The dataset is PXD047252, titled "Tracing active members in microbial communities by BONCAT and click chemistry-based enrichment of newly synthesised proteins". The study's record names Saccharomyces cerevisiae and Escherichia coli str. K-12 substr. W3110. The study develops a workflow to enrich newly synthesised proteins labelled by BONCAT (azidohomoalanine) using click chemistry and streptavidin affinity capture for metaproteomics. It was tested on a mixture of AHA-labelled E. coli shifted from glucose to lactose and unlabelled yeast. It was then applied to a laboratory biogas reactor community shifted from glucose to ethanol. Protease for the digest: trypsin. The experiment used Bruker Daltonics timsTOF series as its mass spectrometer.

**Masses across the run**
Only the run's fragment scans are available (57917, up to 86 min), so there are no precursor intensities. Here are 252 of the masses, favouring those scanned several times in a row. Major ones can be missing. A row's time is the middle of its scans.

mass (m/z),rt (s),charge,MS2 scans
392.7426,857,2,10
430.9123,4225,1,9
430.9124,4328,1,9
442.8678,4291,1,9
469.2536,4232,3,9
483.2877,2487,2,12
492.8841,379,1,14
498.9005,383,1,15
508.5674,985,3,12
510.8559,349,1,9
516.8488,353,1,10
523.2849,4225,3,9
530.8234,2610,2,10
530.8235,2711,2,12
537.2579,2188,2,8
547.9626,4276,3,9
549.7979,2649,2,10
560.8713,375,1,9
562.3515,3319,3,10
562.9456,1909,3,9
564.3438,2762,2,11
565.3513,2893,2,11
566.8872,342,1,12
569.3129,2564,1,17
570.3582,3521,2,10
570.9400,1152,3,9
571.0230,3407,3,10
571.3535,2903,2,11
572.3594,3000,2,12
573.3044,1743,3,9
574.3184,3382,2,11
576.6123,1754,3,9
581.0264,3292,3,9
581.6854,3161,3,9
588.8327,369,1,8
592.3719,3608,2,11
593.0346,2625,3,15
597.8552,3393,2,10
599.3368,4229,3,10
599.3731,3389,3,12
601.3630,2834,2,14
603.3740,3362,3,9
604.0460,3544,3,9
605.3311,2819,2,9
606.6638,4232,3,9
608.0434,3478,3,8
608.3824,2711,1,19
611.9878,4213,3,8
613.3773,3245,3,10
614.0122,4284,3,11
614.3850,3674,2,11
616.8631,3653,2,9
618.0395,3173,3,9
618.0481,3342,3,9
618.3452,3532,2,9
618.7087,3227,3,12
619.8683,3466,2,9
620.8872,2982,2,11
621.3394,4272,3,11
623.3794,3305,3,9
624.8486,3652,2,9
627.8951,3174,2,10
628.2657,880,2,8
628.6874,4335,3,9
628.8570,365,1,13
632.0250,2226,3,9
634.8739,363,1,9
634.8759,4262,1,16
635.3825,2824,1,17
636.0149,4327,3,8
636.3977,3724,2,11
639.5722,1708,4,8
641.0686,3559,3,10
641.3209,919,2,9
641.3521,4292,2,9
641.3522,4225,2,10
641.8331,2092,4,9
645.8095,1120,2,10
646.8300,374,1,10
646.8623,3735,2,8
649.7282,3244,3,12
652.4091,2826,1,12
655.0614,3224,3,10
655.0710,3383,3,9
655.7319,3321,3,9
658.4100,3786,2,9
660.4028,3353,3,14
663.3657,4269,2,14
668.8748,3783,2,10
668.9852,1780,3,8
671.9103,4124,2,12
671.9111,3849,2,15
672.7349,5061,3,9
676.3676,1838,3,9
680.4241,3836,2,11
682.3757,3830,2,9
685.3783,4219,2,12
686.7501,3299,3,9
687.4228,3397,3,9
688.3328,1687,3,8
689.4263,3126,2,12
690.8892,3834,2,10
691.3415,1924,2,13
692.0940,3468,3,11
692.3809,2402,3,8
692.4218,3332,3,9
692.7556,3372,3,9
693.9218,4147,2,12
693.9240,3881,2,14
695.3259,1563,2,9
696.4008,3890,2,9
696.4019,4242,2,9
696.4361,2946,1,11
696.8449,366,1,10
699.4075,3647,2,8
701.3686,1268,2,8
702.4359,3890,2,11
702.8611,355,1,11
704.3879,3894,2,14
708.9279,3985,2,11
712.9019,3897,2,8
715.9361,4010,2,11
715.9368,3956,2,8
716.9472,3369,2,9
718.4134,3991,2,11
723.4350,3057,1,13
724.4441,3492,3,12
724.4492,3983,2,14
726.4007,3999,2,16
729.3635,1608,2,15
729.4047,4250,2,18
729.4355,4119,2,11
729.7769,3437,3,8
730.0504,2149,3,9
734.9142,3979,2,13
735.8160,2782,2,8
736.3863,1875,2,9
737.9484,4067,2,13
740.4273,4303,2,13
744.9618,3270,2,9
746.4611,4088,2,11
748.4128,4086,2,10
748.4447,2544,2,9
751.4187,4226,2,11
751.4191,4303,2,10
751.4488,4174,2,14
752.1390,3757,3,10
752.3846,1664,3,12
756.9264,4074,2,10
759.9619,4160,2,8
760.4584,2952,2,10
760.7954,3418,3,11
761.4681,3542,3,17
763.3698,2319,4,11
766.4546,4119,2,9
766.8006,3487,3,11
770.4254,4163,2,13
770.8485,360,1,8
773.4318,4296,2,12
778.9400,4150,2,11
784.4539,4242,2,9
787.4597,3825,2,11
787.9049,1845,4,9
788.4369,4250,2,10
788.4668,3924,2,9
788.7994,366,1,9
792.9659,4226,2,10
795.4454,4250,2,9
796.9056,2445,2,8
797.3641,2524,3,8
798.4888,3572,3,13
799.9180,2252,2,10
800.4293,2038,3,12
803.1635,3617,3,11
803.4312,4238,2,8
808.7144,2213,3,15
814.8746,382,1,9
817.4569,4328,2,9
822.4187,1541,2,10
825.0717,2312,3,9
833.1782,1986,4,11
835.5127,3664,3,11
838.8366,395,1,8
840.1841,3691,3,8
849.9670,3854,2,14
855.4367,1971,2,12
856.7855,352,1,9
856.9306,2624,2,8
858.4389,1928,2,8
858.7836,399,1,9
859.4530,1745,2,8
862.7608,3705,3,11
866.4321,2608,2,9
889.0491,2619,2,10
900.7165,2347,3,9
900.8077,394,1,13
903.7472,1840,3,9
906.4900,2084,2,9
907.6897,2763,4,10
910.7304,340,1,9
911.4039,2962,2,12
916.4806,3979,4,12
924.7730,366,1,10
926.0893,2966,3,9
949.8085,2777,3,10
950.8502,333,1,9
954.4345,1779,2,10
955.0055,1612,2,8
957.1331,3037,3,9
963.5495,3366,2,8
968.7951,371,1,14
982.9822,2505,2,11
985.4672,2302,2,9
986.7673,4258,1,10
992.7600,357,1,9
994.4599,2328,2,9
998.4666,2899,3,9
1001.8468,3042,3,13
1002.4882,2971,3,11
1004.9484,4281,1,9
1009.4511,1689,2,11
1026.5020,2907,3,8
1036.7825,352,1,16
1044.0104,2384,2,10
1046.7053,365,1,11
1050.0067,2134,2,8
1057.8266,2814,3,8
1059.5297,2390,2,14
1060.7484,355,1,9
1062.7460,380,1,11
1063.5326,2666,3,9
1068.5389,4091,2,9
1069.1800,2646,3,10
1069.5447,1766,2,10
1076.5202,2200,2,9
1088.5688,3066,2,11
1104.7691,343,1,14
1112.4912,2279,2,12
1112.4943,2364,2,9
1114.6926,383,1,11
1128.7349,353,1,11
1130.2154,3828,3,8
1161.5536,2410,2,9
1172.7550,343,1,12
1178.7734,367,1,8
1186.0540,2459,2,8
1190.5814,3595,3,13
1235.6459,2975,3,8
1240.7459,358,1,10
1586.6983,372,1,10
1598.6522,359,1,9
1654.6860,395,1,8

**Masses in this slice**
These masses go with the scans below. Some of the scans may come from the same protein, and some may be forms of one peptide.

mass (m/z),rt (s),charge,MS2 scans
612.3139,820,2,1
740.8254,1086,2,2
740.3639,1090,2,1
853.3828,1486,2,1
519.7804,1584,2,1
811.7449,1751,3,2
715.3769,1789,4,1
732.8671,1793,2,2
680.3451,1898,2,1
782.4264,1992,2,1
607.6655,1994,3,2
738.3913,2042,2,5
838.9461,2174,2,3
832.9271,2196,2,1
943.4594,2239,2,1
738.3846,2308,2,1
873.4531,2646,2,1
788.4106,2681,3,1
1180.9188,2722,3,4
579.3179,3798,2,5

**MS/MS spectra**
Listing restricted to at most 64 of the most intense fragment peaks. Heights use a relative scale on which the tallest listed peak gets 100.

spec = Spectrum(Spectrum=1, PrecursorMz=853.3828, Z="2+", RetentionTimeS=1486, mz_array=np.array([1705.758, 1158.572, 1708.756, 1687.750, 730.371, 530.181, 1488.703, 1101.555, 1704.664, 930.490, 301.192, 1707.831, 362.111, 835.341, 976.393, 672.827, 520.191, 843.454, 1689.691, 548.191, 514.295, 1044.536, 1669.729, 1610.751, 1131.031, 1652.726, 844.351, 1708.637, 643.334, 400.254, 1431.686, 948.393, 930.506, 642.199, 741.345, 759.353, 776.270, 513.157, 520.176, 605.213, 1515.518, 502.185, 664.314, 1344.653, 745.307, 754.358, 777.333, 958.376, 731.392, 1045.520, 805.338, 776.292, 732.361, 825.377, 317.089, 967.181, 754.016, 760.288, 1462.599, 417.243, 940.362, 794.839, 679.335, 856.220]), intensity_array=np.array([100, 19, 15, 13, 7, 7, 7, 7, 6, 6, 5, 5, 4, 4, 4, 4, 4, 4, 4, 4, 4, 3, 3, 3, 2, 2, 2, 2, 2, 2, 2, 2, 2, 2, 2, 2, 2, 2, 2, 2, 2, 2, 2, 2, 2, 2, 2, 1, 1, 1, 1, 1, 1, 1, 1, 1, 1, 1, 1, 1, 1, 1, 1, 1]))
Annotated peaks: {"400.254": "y4", "514.295": "y5", "643.334": "y6", "730.371": "y7", "843.454": "y8", "930.490": "y9", "1044.536": "y10", "1101.555": "y11", "1158.572": "y12", "1344.653": "y13", "672.827": "y13(2+)", "1431.686": "y14", "1488.703": "y15", "362.111": "b4", "548.191": "b5", "605.213": "b6", "776.270": "b8", "976.393": "b10", "1462.599": "b15", "664.314": "y13-NH3(2+)", "530.181": "b5-H2O", "958.376": "b10-H2O", "948.393": "a10", "1705.758": "p"}
Candidate sequences:
#1 GC[Carbamidomethyl]GSWGGNSISENVGPK (very high, 99%)
Source protein: Bifunctional aldehyde-alcohol dehydrogenase AdhE (adhE, P0A9Q8)

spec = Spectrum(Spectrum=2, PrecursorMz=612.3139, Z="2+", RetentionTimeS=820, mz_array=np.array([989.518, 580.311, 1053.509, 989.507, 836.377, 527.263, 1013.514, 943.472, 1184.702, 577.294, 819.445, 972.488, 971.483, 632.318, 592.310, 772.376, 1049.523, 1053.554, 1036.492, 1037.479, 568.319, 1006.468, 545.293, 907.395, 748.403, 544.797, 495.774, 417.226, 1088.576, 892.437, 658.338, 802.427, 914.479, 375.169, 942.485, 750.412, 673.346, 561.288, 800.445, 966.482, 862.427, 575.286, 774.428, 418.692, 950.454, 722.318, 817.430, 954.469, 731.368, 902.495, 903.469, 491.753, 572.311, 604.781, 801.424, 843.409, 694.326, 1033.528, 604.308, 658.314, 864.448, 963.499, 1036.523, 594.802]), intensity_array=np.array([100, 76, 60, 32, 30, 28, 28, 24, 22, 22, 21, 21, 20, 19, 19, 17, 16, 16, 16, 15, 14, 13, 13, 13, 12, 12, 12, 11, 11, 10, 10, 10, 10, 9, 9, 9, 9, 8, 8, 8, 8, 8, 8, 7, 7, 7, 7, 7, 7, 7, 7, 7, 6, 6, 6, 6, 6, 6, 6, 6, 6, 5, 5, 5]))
Annotated peaks: {"592.310": "y5", "748.403": "y6", "819.445": "y7", "966.482": "y8", "1053.509": "y9", "527.263": "y9(2+)", "632.318": "b6", "892.437": "b8", "1006.468": "b9", "575.286": "y5-NH3", "802.427": "y7-NH3", "989.518": "y9-CH4SO", "1036.492": "y9-NH3", "568.319": "b6-CH4SO", "942.485": "b9-CH4SO", "1013.514": "b10-CH4SO", "580.311": "p-CH4SO(2+)", "375.169": "int(PYN)", "417.226": "int(RPY)"}
Candidate sequences:
#1 AVSM[Oxidation]ARPYNAK (very high, 99%)
Source protein: Universal stress protein A (uspA, P0AED2)

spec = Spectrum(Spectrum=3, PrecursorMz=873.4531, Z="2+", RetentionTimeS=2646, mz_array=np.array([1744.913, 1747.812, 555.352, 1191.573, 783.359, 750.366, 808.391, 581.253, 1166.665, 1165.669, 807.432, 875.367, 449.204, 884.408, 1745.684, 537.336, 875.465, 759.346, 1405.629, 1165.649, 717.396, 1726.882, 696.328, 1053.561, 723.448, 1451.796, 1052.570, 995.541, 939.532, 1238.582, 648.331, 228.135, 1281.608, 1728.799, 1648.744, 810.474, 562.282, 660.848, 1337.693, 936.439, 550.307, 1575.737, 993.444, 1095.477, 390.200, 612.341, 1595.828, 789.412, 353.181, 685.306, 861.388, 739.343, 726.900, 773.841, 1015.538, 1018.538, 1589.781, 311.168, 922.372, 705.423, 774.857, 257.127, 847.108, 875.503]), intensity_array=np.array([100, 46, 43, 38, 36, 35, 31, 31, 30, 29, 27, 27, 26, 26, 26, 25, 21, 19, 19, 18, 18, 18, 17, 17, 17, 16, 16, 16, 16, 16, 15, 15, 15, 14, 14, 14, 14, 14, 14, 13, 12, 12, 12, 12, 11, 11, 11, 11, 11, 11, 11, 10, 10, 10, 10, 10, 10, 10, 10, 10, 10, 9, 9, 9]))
Annotated peaks: {"581.253": "y5", "808.391": "y8", "936.439": "y9", "1191.573": "y12", "555.352": "b5", "723.448": "b7", "810.474": "b8", "995.541": "b10", "1052.570": "b11", "1165.649": "b12", "1337.693": "b14", "537.336": "b5-H2O", "705.423": "b7-H2O", "1595.828": "b16-H2O", "228.135": "int(GGI)", "449.204": "int(GDLY)"}
Candidate sequences:
#1 ILINTPASQGGIGDLYN (very high, 99%)
Source protein: Bifunctional aldehyde-alcohol dehydrogenase AdhE (adhE, P0A9Q8)

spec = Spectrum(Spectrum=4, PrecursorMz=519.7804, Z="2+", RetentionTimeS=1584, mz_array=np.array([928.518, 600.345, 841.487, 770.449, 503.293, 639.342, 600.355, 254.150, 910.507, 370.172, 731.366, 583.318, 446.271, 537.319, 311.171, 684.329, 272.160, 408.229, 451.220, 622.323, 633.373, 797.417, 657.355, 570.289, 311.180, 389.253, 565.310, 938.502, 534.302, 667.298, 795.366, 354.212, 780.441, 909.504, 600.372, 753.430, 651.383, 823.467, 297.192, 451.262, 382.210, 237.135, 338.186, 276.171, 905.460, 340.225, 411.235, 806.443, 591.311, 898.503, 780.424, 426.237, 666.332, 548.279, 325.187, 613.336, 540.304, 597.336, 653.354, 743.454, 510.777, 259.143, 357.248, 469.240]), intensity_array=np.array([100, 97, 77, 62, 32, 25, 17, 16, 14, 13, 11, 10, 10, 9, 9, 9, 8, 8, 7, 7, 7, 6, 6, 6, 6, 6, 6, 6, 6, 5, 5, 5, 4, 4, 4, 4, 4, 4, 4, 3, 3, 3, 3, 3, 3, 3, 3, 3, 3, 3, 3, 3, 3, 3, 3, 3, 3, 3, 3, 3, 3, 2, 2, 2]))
Annotated peaks: {"370.172": "y3", "469.240": "y4", "570.289": "y5", "684.329": "y6", "797.417": "y7", "910.507": "y8", "806.443": "b7", "666.332": "y6-H2O", "667.298": "y6-NH3", "451.262": "b4-H2O", "651.383": "b6-H2O", "510.777": "p-H2O(2+)"}
Candidate sequences:
#1 QLINTVHVD (high, 90%)
Source protein: Universal stress protein A (uspA, P0AED2)

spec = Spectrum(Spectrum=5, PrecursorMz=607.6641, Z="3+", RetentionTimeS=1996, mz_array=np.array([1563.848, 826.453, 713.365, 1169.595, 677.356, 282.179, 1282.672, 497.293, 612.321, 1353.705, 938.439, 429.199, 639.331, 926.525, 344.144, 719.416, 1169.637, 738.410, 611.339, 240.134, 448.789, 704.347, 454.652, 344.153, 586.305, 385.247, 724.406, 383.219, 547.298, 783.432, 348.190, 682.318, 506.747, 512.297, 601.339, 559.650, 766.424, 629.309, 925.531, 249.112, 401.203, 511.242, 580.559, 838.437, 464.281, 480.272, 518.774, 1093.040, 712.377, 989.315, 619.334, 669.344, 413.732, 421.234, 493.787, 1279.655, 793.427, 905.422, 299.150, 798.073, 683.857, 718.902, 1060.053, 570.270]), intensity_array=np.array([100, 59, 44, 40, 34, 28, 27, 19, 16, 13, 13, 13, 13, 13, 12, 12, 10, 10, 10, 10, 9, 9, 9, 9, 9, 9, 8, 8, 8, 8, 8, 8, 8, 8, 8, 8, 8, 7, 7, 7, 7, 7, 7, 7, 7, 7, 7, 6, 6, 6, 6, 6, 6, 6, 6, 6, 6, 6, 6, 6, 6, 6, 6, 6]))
Annotated peaks: {"497.293": "y4", "612.321": "y5", "713.365": "y6", "826.453": "y7", "413.732": "y7(2+)", "925.531": "y8", "1169.595": "y10", "1282.672": "y11", "1353.705": "y12", "677.356": "y12(2+)", "1563.848": "y14", "559.650": "y15(3+)", "480.272": "y4-NH3", "348.190": "y6-H2O(2+)", "518.774": "y9-H2O(2+)", "240.134": "b3-H2O", "282.179": "int(PIA)", "344.144": "int(DEV)", "429.199": "int(ALDE)", "639.331": "int(PIALDE)"}
Candidate sequences:
#1 GSLPIALDEVITDGHKR (very high, 99%)
Source protein: Bifunctional aldehyde-alcohol dehydrogenase AdhE (adhE, P0A9Q8)

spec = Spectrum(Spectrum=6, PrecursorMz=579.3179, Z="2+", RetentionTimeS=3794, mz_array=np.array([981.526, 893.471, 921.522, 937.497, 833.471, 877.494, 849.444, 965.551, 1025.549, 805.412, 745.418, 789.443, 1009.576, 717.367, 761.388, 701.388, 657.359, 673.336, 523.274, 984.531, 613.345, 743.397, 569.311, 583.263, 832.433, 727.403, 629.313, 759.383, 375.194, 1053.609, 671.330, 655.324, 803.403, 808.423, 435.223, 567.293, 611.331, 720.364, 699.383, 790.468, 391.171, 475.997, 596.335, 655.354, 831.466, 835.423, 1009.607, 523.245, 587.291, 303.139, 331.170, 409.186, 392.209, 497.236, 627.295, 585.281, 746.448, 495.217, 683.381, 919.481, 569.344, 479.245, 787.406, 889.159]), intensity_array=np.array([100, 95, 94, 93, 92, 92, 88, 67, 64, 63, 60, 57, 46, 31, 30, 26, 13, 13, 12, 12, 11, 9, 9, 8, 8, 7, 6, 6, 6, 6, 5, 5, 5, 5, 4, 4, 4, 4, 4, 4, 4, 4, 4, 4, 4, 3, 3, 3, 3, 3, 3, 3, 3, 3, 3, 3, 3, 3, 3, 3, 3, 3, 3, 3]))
Annotated peaks: nothing assigned
Candidate sequences: no confident match

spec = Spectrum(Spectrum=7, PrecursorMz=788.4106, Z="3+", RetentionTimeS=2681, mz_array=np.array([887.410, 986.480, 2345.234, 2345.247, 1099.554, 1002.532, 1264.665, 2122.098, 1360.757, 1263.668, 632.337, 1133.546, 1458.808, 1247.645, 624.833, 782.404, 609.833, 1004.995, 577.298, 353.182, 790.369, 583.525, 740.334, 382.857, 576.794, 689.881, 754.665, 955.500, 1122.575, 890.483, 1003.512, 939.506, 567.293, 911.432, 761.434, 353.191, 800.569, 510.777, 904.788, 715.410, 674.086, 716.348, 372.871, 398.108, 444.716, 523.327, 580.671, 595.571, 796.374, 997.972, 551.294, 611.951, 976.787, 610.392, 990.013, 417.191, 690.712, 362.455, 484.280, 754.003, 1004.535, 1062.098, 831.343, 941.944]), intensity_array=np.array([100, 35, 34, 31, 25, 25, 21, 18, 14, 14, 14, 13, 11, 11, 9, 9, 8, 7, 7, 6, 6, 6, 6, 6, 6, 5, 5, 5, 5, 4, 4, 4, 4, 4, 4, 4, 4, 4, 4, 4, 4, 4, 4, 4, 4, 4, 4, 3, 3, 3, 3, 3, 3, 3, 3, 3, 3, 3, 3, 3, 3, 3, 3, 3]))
Annotated peaks: {"790.369": "y6", "887.410": "y7", "986.480": "y8", "1099.554": "y9", "1004.995": "y17(2+)", "2122.098": "y18", "510.777": "b9(2+)", "1264.665": "b11", "1002.532": "b9-H2O", "1003.512": "b9-NH3", "567.293": "b10-H2O(2+)", "1247.645": "b11-NH3", "1458.808": "b13-H2O", "782.404": "p-H2O(3+)"}
Candidate sequences:
#1 QLINTVHVDMLIVPLRDEEE (high, 90%)
Source protein: Universal stress protein A (uspA, P0AED2)

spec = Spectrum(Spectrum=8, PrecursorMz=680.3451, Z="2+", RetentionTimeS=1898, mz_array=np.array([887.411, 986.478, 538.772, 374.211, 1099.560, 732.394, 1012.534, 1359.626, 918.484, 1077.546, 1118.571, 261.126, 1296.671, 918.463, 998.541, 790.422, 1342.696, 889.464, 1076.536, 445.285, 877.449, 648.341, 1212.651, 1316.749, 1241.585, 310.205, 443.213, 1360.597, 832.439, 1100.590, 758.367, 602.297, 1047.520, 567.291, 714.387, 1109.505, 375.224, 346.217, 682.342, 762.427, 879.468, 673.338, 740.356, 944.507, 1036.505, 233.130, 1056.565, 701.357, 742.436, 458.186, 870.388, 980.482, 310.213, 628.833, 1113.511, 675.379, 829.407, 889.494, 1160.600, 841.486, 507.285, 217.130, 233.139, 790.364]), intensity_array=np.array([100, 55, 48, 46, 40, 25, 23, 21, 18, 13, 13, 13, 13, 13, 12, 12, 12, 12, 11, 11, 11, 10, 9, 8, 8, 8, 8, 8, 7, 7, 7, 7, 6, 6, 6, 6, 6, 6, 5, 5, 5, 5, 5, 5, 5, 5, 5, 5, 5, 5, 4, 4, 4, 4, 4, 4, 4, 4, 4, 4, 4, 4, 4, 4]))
Relative to scan 7, this peptide measures about 1003.53 Da lighter. Recurring here: that scan's y6, y7, y8 and y9. Moved by the same mass: scan 7's b11 to 261.126 (b2 here).
Annotated peaks: {"790.364": "y6", "887.411": "y7", "986.478": "y8", "1099.560": "y9", "261.126": "b2", "374.211": "b3", "870.388": "y7-NH3", "310.213": "b3-CH4SO", "233.130": "a2", "346.217": "a3", "740.356": "int(PLRDEE)"}
Candidate sequences:
#1 M[Oxidation]LIVPLRDEEE (very high, 99%)
Source protein: Universal stress protein A (uspA, P0AED2)

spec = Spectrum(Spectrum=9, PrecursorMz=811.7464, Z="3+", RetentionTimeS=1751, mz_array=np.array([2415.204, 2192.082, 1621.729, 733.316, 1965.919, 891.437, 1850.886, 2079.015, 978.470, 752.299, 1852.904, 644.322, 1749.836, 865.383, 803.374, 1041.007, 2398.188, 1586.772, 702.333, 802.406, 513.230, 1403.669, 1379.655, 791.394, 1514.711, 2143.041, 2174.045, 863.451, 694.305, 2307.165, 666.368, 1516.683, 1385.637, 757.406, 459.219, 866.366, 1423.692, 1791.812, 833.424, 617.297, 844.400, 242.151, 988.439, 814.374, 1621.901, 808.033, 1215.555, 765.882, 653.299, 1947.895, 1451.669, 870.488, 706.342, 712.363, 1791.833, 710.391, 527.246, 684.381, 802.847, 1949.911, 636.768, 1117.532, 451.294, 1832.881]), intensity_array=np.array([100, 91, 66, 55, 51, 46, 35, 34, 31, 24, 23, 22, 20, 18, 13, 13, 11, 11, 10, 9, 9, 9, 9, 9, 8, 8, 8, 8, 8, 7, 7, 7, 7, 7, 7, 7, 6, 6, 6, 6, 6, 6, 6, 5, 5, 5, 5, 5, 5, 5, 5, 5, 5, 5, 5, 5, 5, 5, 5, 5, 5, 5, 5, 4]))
Annotated peaks: {"833.424": "y8", "1423.692": "y13", "712.363": "y13(2+)", "1586.772": "y14", "1749.836": "y15", "1850.886": "y16", "1965.919": "y17", "2079.015": "y18", "2192.082": "y19", "242.151": "b2", "684.381": "b6", "1832.881": "y16-H2O", "1947.895": "y17-H2O", "2174.045": "y19-H2O", "451.294": "b4-NH3"}
Candidate sequences:
#1 QILLDTYYGRDYVEGETAAKK (high, 90%)
Source protein: Bifunctional aldehyde-alcohol dehydrogenase AdhE (adhE, P0A9Q8)

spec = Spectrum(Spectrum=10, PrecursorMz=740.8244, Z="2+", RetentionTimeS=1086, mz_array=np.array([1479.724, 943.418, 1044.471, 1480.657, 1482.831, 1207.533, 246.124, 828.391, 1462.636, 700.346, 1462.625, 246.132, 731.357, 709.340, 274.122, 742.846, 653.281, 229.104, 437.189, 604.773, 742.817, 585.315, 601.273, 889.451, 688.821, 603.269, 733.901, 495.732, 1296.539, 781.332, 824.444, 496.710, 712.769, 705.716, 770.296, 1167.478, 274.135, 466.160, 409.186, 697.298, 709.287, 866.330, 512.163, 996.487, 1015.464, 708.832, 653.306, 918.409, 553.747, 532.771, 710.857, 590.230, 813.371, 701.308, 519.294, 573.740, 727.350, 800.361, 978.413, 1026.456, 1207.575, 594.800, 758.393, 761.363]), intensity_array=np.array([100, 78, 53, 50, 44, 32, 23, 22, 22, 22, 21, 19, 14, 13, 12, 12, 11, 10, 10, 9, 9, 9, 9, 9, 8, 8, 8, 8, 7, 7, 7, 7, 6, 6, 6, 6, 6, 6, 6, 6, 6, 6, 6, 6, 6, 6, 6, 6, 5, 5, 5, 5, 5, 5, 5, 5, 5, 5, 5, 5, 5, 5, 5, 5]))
Annotated peaks: {"585.315": "y5", "700.346": "y6", "828.391": "y7", "943.418": "y8", "1044.471": "y9", "1207.533": "y10", "274.122": "b2", "437.189": "b3", "781.332": "b6", "1026.456": "y9-H2O", "246.124": "a2", "409.186": "a3", "1480.657": "p"}
Candidate sequences:
#1 C[Carbamidomethyl]LYTDQDNQPAR (very high, 99%)
Source protein: Bifunctional aldehyde-alcohol dehydrogenase AdhE (adhE, P0A9Q8)

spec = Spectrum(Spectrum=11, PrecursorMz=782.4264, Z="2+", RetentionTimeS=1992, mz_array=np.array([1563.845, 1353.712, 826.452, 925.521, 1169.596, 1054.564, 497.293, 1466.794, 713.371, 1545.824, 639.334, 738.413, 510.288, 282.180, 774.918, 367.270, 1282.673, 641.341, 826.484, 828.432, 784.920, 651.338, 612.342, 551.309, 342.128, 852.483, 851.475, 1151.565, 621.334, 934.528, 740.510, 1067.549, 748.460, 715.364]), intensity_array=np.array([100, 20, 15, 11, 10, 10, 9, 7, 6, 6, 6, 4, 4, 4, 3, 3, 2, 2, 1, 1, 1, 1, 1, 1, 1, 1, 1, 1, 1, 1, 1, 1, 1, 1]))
Relative to scan 5, this peptide measures about 257.13 Da lighter. Recurring here: scan 5's y4, y6, y7, y8, y10, y11 and y12.
Annotated peaks: {"497.293": "y4", "713.371": "y6", "826.452": "y7", "925.521": "y8", "1054.564": "y9", "1169.596": "y10", "1282.673": "y11", "1353.712": "y12", "1466.794": "y13", "282.180": "b3", "510.288": "b5", "639.334": "b6", "1067.549": "b10", "1151.565": "y10-H2O", "934.528": "b9-H2O", "1563.845": "p"}
Candidate sequences:
#1 PIALDEVITDGHKR (very high, 99%)
Source protein: Bifunctional aldehyde-alcohol dehydrogenase AdhE (adhE, P0A9Q8)

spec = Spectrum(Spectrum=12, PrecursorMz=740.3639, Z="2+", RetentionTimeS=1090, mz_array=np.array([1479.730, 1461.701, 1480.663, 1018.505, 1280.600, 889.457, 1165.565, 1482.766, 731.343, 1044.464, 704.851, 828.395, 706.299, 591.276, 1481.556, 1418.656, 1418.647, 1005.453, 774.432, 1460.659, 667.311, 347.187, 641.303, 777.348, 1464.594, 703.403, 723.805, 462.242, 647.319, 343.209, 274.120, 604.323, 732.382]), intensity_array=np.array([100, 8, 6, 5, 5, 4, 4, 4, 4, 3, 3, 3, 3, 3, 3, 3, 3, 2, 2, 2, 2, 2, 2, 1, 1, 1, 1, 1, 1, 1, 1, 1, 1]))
Annotated peaks: {"347.187": "y3", "604.323": "y5", "703.403": "y6", "774.432": "y7", "889.457": "y8", "1018.505": "y9", "1165.565": "y10", "1280.600": "y11", "704.851": "y12(2+)", "462.242": "b4", "591.276": "b5", "706.299": "b6", "777.348": "b7", "1005.453": "b9", "667.311": "b12(2+)", "1479.730": "p"}
Candidate sequences:
#1 AKDFEDAVEKAEK (very high, 99%)
Source protein: Bifunctional aldehyde-alcohol dehydrogenase AdhE (adhE, P0A9Q8)

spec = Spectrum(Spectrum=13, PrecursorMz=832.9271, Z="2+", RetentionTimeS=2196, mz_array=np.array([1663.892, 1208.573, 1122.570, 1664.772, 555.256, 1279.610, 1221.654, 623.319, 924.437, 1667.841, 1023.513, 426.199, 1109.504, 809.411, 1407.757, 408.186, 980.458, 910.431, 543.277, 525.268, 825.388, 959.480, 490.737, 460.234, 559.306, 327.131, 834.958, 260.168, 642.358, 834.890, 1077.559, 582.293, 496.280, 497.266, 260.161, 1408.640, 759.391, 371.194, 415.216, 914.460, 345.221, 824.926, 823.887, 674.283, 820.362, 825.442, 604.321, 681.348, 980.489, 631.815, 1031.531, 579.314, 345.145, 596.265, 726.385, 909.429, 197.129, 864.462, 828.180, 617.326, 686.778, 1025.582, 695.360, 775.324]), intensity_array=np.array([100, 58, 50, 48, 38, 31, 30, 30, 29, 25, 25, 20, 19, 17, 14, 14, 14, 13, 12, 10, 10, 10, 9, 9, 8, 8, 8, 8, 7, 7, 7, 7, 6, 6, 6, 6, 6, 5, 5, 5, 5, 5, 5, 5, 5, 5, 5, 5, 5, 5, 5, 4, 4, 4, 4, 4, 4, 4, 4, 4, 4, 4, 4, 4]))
Annotated peaks: {"345.221": "y3", "623.319": "y5", "809.411": "y7", "924.437": "y8", "1023.513": "y9", "1122.570": "y10", "1221.654": "y11", "1407.757": "y13", "345.145": "b3", "543.277": "b5", "642.358": "b6", "695.360": "y13-H2O(2+)", "759.391": "y14-H2O(2+)", "327.131": "b3-H2O", "426.199": "b4-H2O", "525.268": "b5-H2O"}
Candidate sequences:
#1 EQSVVVVDSVYDAVR (very high, 99%)
Source protein: Bifunctional aldehyde-alcohol dehydrogenase AdhE (adhE, P0A9Q8)

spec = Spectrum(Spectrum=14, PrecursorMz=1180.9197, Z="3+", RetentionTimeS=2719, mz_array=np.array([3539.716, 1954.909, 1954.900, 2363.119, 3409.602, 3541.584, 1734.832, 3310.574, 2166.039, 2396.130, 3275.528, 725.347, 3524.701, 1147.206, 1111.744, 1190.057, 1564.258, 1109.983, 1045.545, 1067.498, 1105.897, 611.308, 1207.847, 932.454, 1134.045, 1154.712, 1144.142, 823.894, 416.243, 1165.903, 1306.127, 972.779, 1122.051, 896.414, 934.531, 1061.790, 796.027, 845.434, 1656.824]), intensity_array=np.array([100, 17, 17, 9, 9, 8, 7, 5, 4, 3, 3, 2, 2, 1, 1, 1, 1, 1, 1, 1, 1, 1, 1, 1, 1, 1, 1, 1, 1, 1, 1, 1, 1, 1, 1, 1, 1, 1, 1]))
Annotated peaks: {"416.243": "y4", "845.434": "y9", "932.454": "y10", "1045.545": "y11", "1734.832": "b16", "896.414": "b17(2+)", "1954.909": "b18", "3310.574": "b32", "3409.602": "b33", "823.894": "b15-NH3(2+)"}
Candidate sequences:
#1 ISEETHHALTELSTNAGYPITETLSGSGDLGQVL (high, 90%)
Source protein: Universal stress protein A (uspA, P0AED2)

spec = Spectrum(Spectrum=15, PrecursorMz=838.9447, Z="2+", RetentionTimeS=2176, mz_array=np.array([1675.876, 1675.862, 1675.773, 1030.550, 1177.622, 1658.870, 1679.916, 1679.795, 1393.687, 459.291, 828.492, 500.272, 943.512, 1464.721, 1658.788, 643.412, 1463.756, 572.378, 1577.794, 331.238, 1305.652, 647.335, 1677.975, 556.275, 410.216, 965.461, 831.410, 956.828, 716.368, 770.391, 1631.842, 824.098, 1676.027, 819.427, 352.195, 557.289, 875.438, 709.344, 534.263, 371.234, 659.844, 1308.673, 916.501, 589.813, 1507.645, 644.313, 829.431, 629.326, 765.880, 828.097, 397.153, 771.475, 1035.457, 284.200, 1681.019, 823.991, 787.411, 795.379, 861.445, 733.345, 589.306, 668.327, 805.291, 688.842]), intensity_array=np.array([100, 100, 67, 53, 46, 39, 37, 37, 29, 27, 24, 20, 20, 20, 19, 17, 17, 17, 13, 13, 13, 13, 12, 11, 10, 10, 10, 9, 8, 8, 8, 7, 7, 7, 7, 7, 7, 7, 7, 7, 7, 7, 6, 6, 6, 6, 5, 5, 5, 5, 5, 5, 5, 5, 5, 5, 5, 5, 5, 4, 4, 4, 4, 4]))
Annotated peaks: {"331.238": "y3", "459.291": "y4", "572.378": "y5", "643.412": "y6", "771.475": "y7", "828.492": "y8", "943.512": "y9", "1030.550": "y10", "1177.622": "y11", "589.306": "y11(2+)", "1393.687": "y13", "1464.721": "y14", "1577.794": "y15", "284.200": "b3", "371.234": "b4", "500.272": "b5", "647.335": "b6", "688.842": "y13-NH3(2+)", "629.326": "b6-H2O", "716.368": "b7-H2O", "589.813": "y11(2+) M+1"}
Candidate sequences:
#1 VLASEFSDGQALQALK (very high, 99%)
Source protein: Bifunctional aldehyde-alcohol dehydrogenase AdhE (adhE, P0A9Q8)

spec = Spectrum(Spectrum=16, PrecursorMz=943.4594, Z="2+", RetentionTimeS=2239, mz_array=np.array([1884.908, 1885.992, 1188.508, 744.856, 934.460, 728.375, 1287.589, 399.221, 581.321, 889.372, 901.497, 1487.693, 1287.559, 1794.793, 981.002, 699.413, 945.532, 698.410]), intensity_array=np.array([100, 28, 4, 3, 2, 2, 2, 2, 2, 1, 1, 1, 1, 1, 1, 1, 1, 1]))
Annotated peaks: {"728.375": "y6", "1188.508": "y10", "1287.589": "y11", "1487.693": "y13", "399.221": "b4", "698.410": "b7", "581.321": "b6-H2O", "934.460": "p-H2O(2+)"}
Candidate sequences:
#1 IGEVTVVDESEPFAHEK (high, 90%)
Source protein: Bifunctional aldehyde-alcohol dehydrogenase AdhE (adhE, P0A9Q8)

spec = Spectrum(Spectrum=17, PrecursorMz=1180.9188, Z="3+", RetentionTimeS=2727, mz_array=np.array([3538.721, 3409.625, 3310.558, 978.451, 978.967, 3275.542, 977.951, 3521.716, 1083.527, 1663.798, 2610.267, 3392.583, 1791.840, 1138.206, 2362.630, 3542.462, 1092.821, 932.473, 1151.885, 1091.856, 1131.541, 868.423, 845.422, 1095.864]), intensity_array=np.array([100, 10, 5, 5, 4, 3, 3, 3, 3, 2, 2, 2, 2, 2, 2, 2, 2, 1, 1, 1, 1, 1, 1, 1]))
Same precursor as scan 14 and at about the same time. Recurring here: that scan's b32, b33, y9 and y10.
Annotated peaks: {"845.422": "y9", "932.473": "y10", "1663.798": "b15", "1791.840": "b17", "977.951": "b18(2+)", "3310.558": "b32", "3409.625": "b33", "3392.583": "b33-NH3", "978.451": "b18(2+) M+1"}
Candidate sequences:
#1 ISEETHHALTELSTNAGYPITETLSGSGDLGQVL (low, 60%)
Source protein: Universal stress protein A (uspA, P0AED2), if the peptide is right

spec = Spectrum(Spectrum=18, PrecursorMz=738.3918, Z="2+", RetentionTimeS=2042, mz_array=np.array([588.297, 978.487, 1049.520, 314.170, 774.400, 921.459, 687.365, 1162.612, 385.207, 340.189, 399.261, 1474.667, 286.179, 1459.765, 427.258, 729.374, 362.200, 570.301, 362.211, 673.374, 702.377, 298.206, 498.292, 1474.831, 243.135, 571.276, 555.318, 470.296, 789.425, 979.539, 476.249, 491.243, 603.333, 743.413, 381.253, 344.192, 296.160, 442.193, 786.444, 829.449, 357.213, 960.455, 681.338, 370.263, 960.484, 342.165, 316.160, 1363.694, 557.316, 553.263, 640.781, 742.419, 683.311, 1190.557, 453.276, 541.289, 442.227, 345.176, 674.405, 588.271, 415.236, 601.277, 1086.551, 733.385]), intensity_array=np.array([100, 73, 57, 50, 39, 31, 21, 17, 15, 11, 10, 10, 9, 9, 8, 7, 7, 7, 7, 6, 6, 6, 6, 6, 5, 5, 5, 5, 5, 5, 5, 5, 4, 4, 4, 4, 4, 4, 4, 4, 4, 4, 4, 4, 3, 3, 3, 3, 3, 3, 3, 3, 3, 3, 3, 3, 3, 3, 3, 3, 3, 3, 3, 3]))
Annotated peaks: {"362.200": "y3", "491.243": "y4", "588.297": "y5", "687.365": "y6", "774.400": "y7", "921.459": "y8", "978.487": "y9", "1049.520": "y10", "1162.612": "y11", "314.170": "b3", "427.258": "b4", "498.292": "b5", "555.318": "b6", "702.377": "b7", "789.425": "b8", "344.192": "y3-H2O", "345.176": "y3-NH3", "571.276": "y5-NH3", "960.484": "y9-H2O", "296.160": "b3-H2O", "286.179": "a3", "399.261": "a4", "470.296": "a5", "729.374": "p-H2O(2+)", "243.135": "int(EL)", "385.207": "int(AELA)", "442.193": "int(PENT)"}
Candidate sequences:
#1 IAELAGFSVPENTK (very high, 99%)
Source protein: Bifunctional aldehyde-alcohol dehydrogenase AdhE (adhE, P0A9Q8)

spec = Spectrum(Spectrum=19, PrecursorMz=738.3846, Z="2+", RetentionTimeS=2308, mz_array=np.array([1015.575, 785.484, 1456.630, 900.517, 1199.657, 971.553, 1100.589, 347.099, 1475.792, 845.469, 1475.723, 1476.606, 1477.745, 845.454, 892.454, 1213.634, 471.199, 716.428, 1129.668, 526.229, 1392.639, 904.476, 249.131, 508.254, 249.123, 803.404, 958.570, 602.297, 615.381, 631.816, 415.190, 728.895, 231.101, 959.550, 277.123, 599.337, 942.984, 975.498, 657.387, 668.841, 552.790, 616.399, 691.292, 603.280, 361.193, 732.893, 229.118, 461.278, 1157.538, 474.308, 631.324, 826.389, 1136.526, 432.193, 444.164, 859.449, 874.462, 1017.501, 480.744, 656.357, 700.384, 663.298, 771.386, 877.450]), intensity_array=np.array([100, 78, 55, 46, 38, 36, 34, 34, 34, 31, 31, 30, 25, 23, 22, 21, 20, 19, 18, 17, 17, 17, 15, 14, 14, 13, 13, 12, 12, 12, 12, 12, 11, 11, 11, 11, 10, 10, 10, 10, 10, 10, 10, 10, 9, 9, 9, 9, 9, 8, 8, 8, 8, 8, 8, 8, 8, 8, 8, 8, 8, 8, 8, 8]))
Annotated peaks: {"474.308": "y4", "785.484": "y7", "900.517": "y8", "971.553": "y9", "1100.589": "y10", "1199.657": "y11", "277.123": "b2", "691.292": "b6", "249.123": "a2", "663.298": "a6"}
Candidate sequences:
#1 FEVEADPTLSIVR (very high, 99%)
Source protein: Bifunctional aldehyde-alcohol dehydrogenase AdhE (adhE, P0A9Q8)

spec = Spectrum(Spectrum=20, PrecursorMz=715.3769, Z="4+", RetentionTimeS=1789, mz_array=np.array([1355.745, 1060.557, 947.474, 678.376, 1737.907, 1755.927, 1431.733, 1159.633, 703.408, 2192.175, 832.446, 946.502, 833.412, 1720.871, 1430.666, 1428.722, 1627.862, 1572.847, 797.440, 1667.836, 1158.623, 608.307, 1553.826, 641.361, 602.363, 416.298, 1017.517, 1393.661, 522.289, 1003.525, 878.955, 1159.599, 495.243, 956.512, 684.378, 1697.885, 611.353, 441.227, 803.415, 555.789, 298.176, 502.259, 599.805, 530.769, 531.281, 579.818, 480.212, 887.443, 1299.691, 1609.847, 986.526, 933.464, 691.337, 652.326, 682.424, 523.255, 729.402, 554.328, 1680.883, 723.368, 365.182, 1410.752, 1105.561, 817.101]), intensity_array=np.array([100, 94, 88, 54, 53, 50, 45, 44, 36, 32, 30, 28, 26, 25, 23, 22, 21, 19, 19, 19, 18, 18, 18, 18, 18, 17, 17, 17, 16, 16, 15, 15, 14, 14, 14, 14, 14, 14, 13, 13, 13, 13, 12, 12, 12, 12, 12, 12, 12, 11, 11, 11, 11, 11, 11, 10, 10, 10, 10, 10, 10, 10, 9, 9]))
Annotated peaks: {"416.298": "y3", "602.363": "y5", "703.408": "y6", "832.446": "y7", "947.474": "y8", "1060.557": "y9", "1159.633": "y10", "1355.745": "y12", "678.376": "y12(2+)", "1627.862": "y15", "1755.927": "y17", "956.512": "y19(2+)", "480.212": "b5", "833.412": "b9", "946.502": "b10", "1003.525": "b11", "502.259": "b11(2+)", "1159.599": "b13", "1553.826": "y14-NH3", "1609.847": "y15-H2O", "1737.907": "y17-H2O", "1680.883": "b19-H2O", "298.176": "int(TPV)"}
Candidate sequences:
#1 AAYSSGKPAIGVGAGNTPVVIDETADIKR picked at isotope +1 (low, 45%)
#2 AAYSSGKPAIGVGAGN[Deamidated]TPVVIDETADIKR (very low, 30%)
Source protein: Bifunctional aldehyde-alcohol dehydrogenase AdhE (adhE, P0A9Q8), if the peptide is right

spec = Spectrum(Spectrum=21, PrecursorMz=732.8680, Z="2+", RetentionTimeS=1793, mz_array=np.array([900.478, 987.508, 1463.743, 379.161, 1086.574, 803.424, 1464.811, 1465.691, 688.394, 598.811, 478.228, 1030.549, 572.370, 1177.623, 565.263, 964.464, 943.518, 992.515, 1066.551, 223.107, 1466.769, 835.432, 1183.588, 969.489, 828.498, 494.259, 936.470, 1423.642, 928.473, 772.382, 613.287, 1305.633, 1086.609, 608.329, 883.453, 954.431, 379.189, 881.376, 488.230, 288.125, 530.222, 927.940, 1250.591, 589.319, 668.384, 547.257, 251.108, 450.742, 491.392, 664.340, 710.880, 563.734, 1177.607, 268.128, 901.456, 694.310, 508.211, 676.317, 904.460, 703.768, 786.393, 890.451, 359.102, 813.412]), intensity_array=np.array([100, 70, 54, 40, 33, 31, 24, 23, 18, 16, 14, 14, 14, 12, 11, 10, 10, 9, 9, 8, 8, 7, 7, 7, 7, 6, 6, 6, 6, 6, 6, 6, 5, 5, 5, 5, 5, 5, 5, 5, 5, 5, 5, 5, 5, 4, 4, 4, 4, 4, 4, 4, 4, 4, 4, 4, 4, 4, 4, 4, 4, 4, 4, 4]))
Compared with scan 15, the neutral mass is about 212.15 Da lighter. The peaks in common include that scan's y5, y8, y9, y10, y11 and y11(2+). Shifted by that mass: scan 15's b5 to 288.125 (b3 here).
Annotated peaks: {"572.370": "y5", "828.498": "y8", "943.518": "y9", "1030.549": "y10", "1177.623": "y11", "589.319": "y11(2+)", "288.125": "b3"}
Candidate sequences:
#1 ASEFSDGQALQALK (moderate, 75%)
Source protein: Bifunctional aldehyde-alcohol dehydrogenase AdhE (adhE, P0A9Q8), if the peptide is right

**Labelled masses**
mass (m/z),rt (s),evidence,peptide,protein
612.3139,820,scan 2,AVSM[Oxidation]ARPYNAK,uspA
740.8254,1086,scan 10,C[Carbamidomethyl]LYTDQDNQPAR,adhE
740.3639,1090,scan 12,AKDFEDAVEKAEK,adhE
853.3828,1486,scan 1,GC[Carbamidomethyl]GSWGGNSISENVGPK,adhE
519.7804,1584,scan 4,QLINTVHVD,uspA
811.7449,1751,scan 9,QILLDTYYGRDYVEGETAAKK,adhE
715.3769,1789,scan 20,AAYSSGKPAIGVGAGNTPVVIDETADIKR picked at isotope +1 (only a guess),"adhE, if the peptide is right"
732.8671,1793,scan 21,ASEFSDGQALQALK (uncertain),"adhE, if the peptide is right"
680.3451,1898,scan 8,M[Oxidation]LIVPLRDEEE,uspA
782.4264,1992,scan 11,PIALDEVITDGHKR,adhE
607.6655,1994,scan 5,GSLPIALDEVITDGHKR,adhE
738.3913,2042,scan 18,IAELAGFSVPENTK,adhE
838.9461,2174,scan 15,VLASEFSDGQALQALK,adhE
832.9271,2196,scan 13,EQSVVVVDSVYDAVR,adhE
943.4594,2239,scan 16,IGEVTVVDESEPFAHEK,adhE
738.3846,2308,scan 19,FEVEADPTLSIVR,adhE
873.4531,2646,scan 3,ILINTPASQGGIGDLYN,adhE
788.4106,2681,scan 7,QLINTVHVDMLIVPLRDEEE,uspA
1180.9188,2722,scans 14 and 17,ISEETHHALTELSTNAGYPITETLSGSGDLGQVL,uspA
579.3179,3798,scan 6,no label,-

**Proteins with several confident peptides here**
- Scans 1, 3, 5, 9, 10, 11, 12, 13, 15, 16, 18 and 19: 12 peptides of Bifunctional aldehyde-alcohol dehydrogenase AdhE (adhE, P0A9Q8). These scans cover residues 249-263, 304-317, 320-336, 346-358, 370-381, 394-410, 420-436, 465-481, 514-526, 665-680 and 856-876 of its 891 residues. Scans 20 and 21 may belong here too.
- Scans 2, 4, 7, 8 and 14: 5 peptides of Universal stress protein A (uspA, P0AED2). These scans cover residues 23-33, 62-95 and 125-144 of its 144 residues. Scan 17 may belong here too.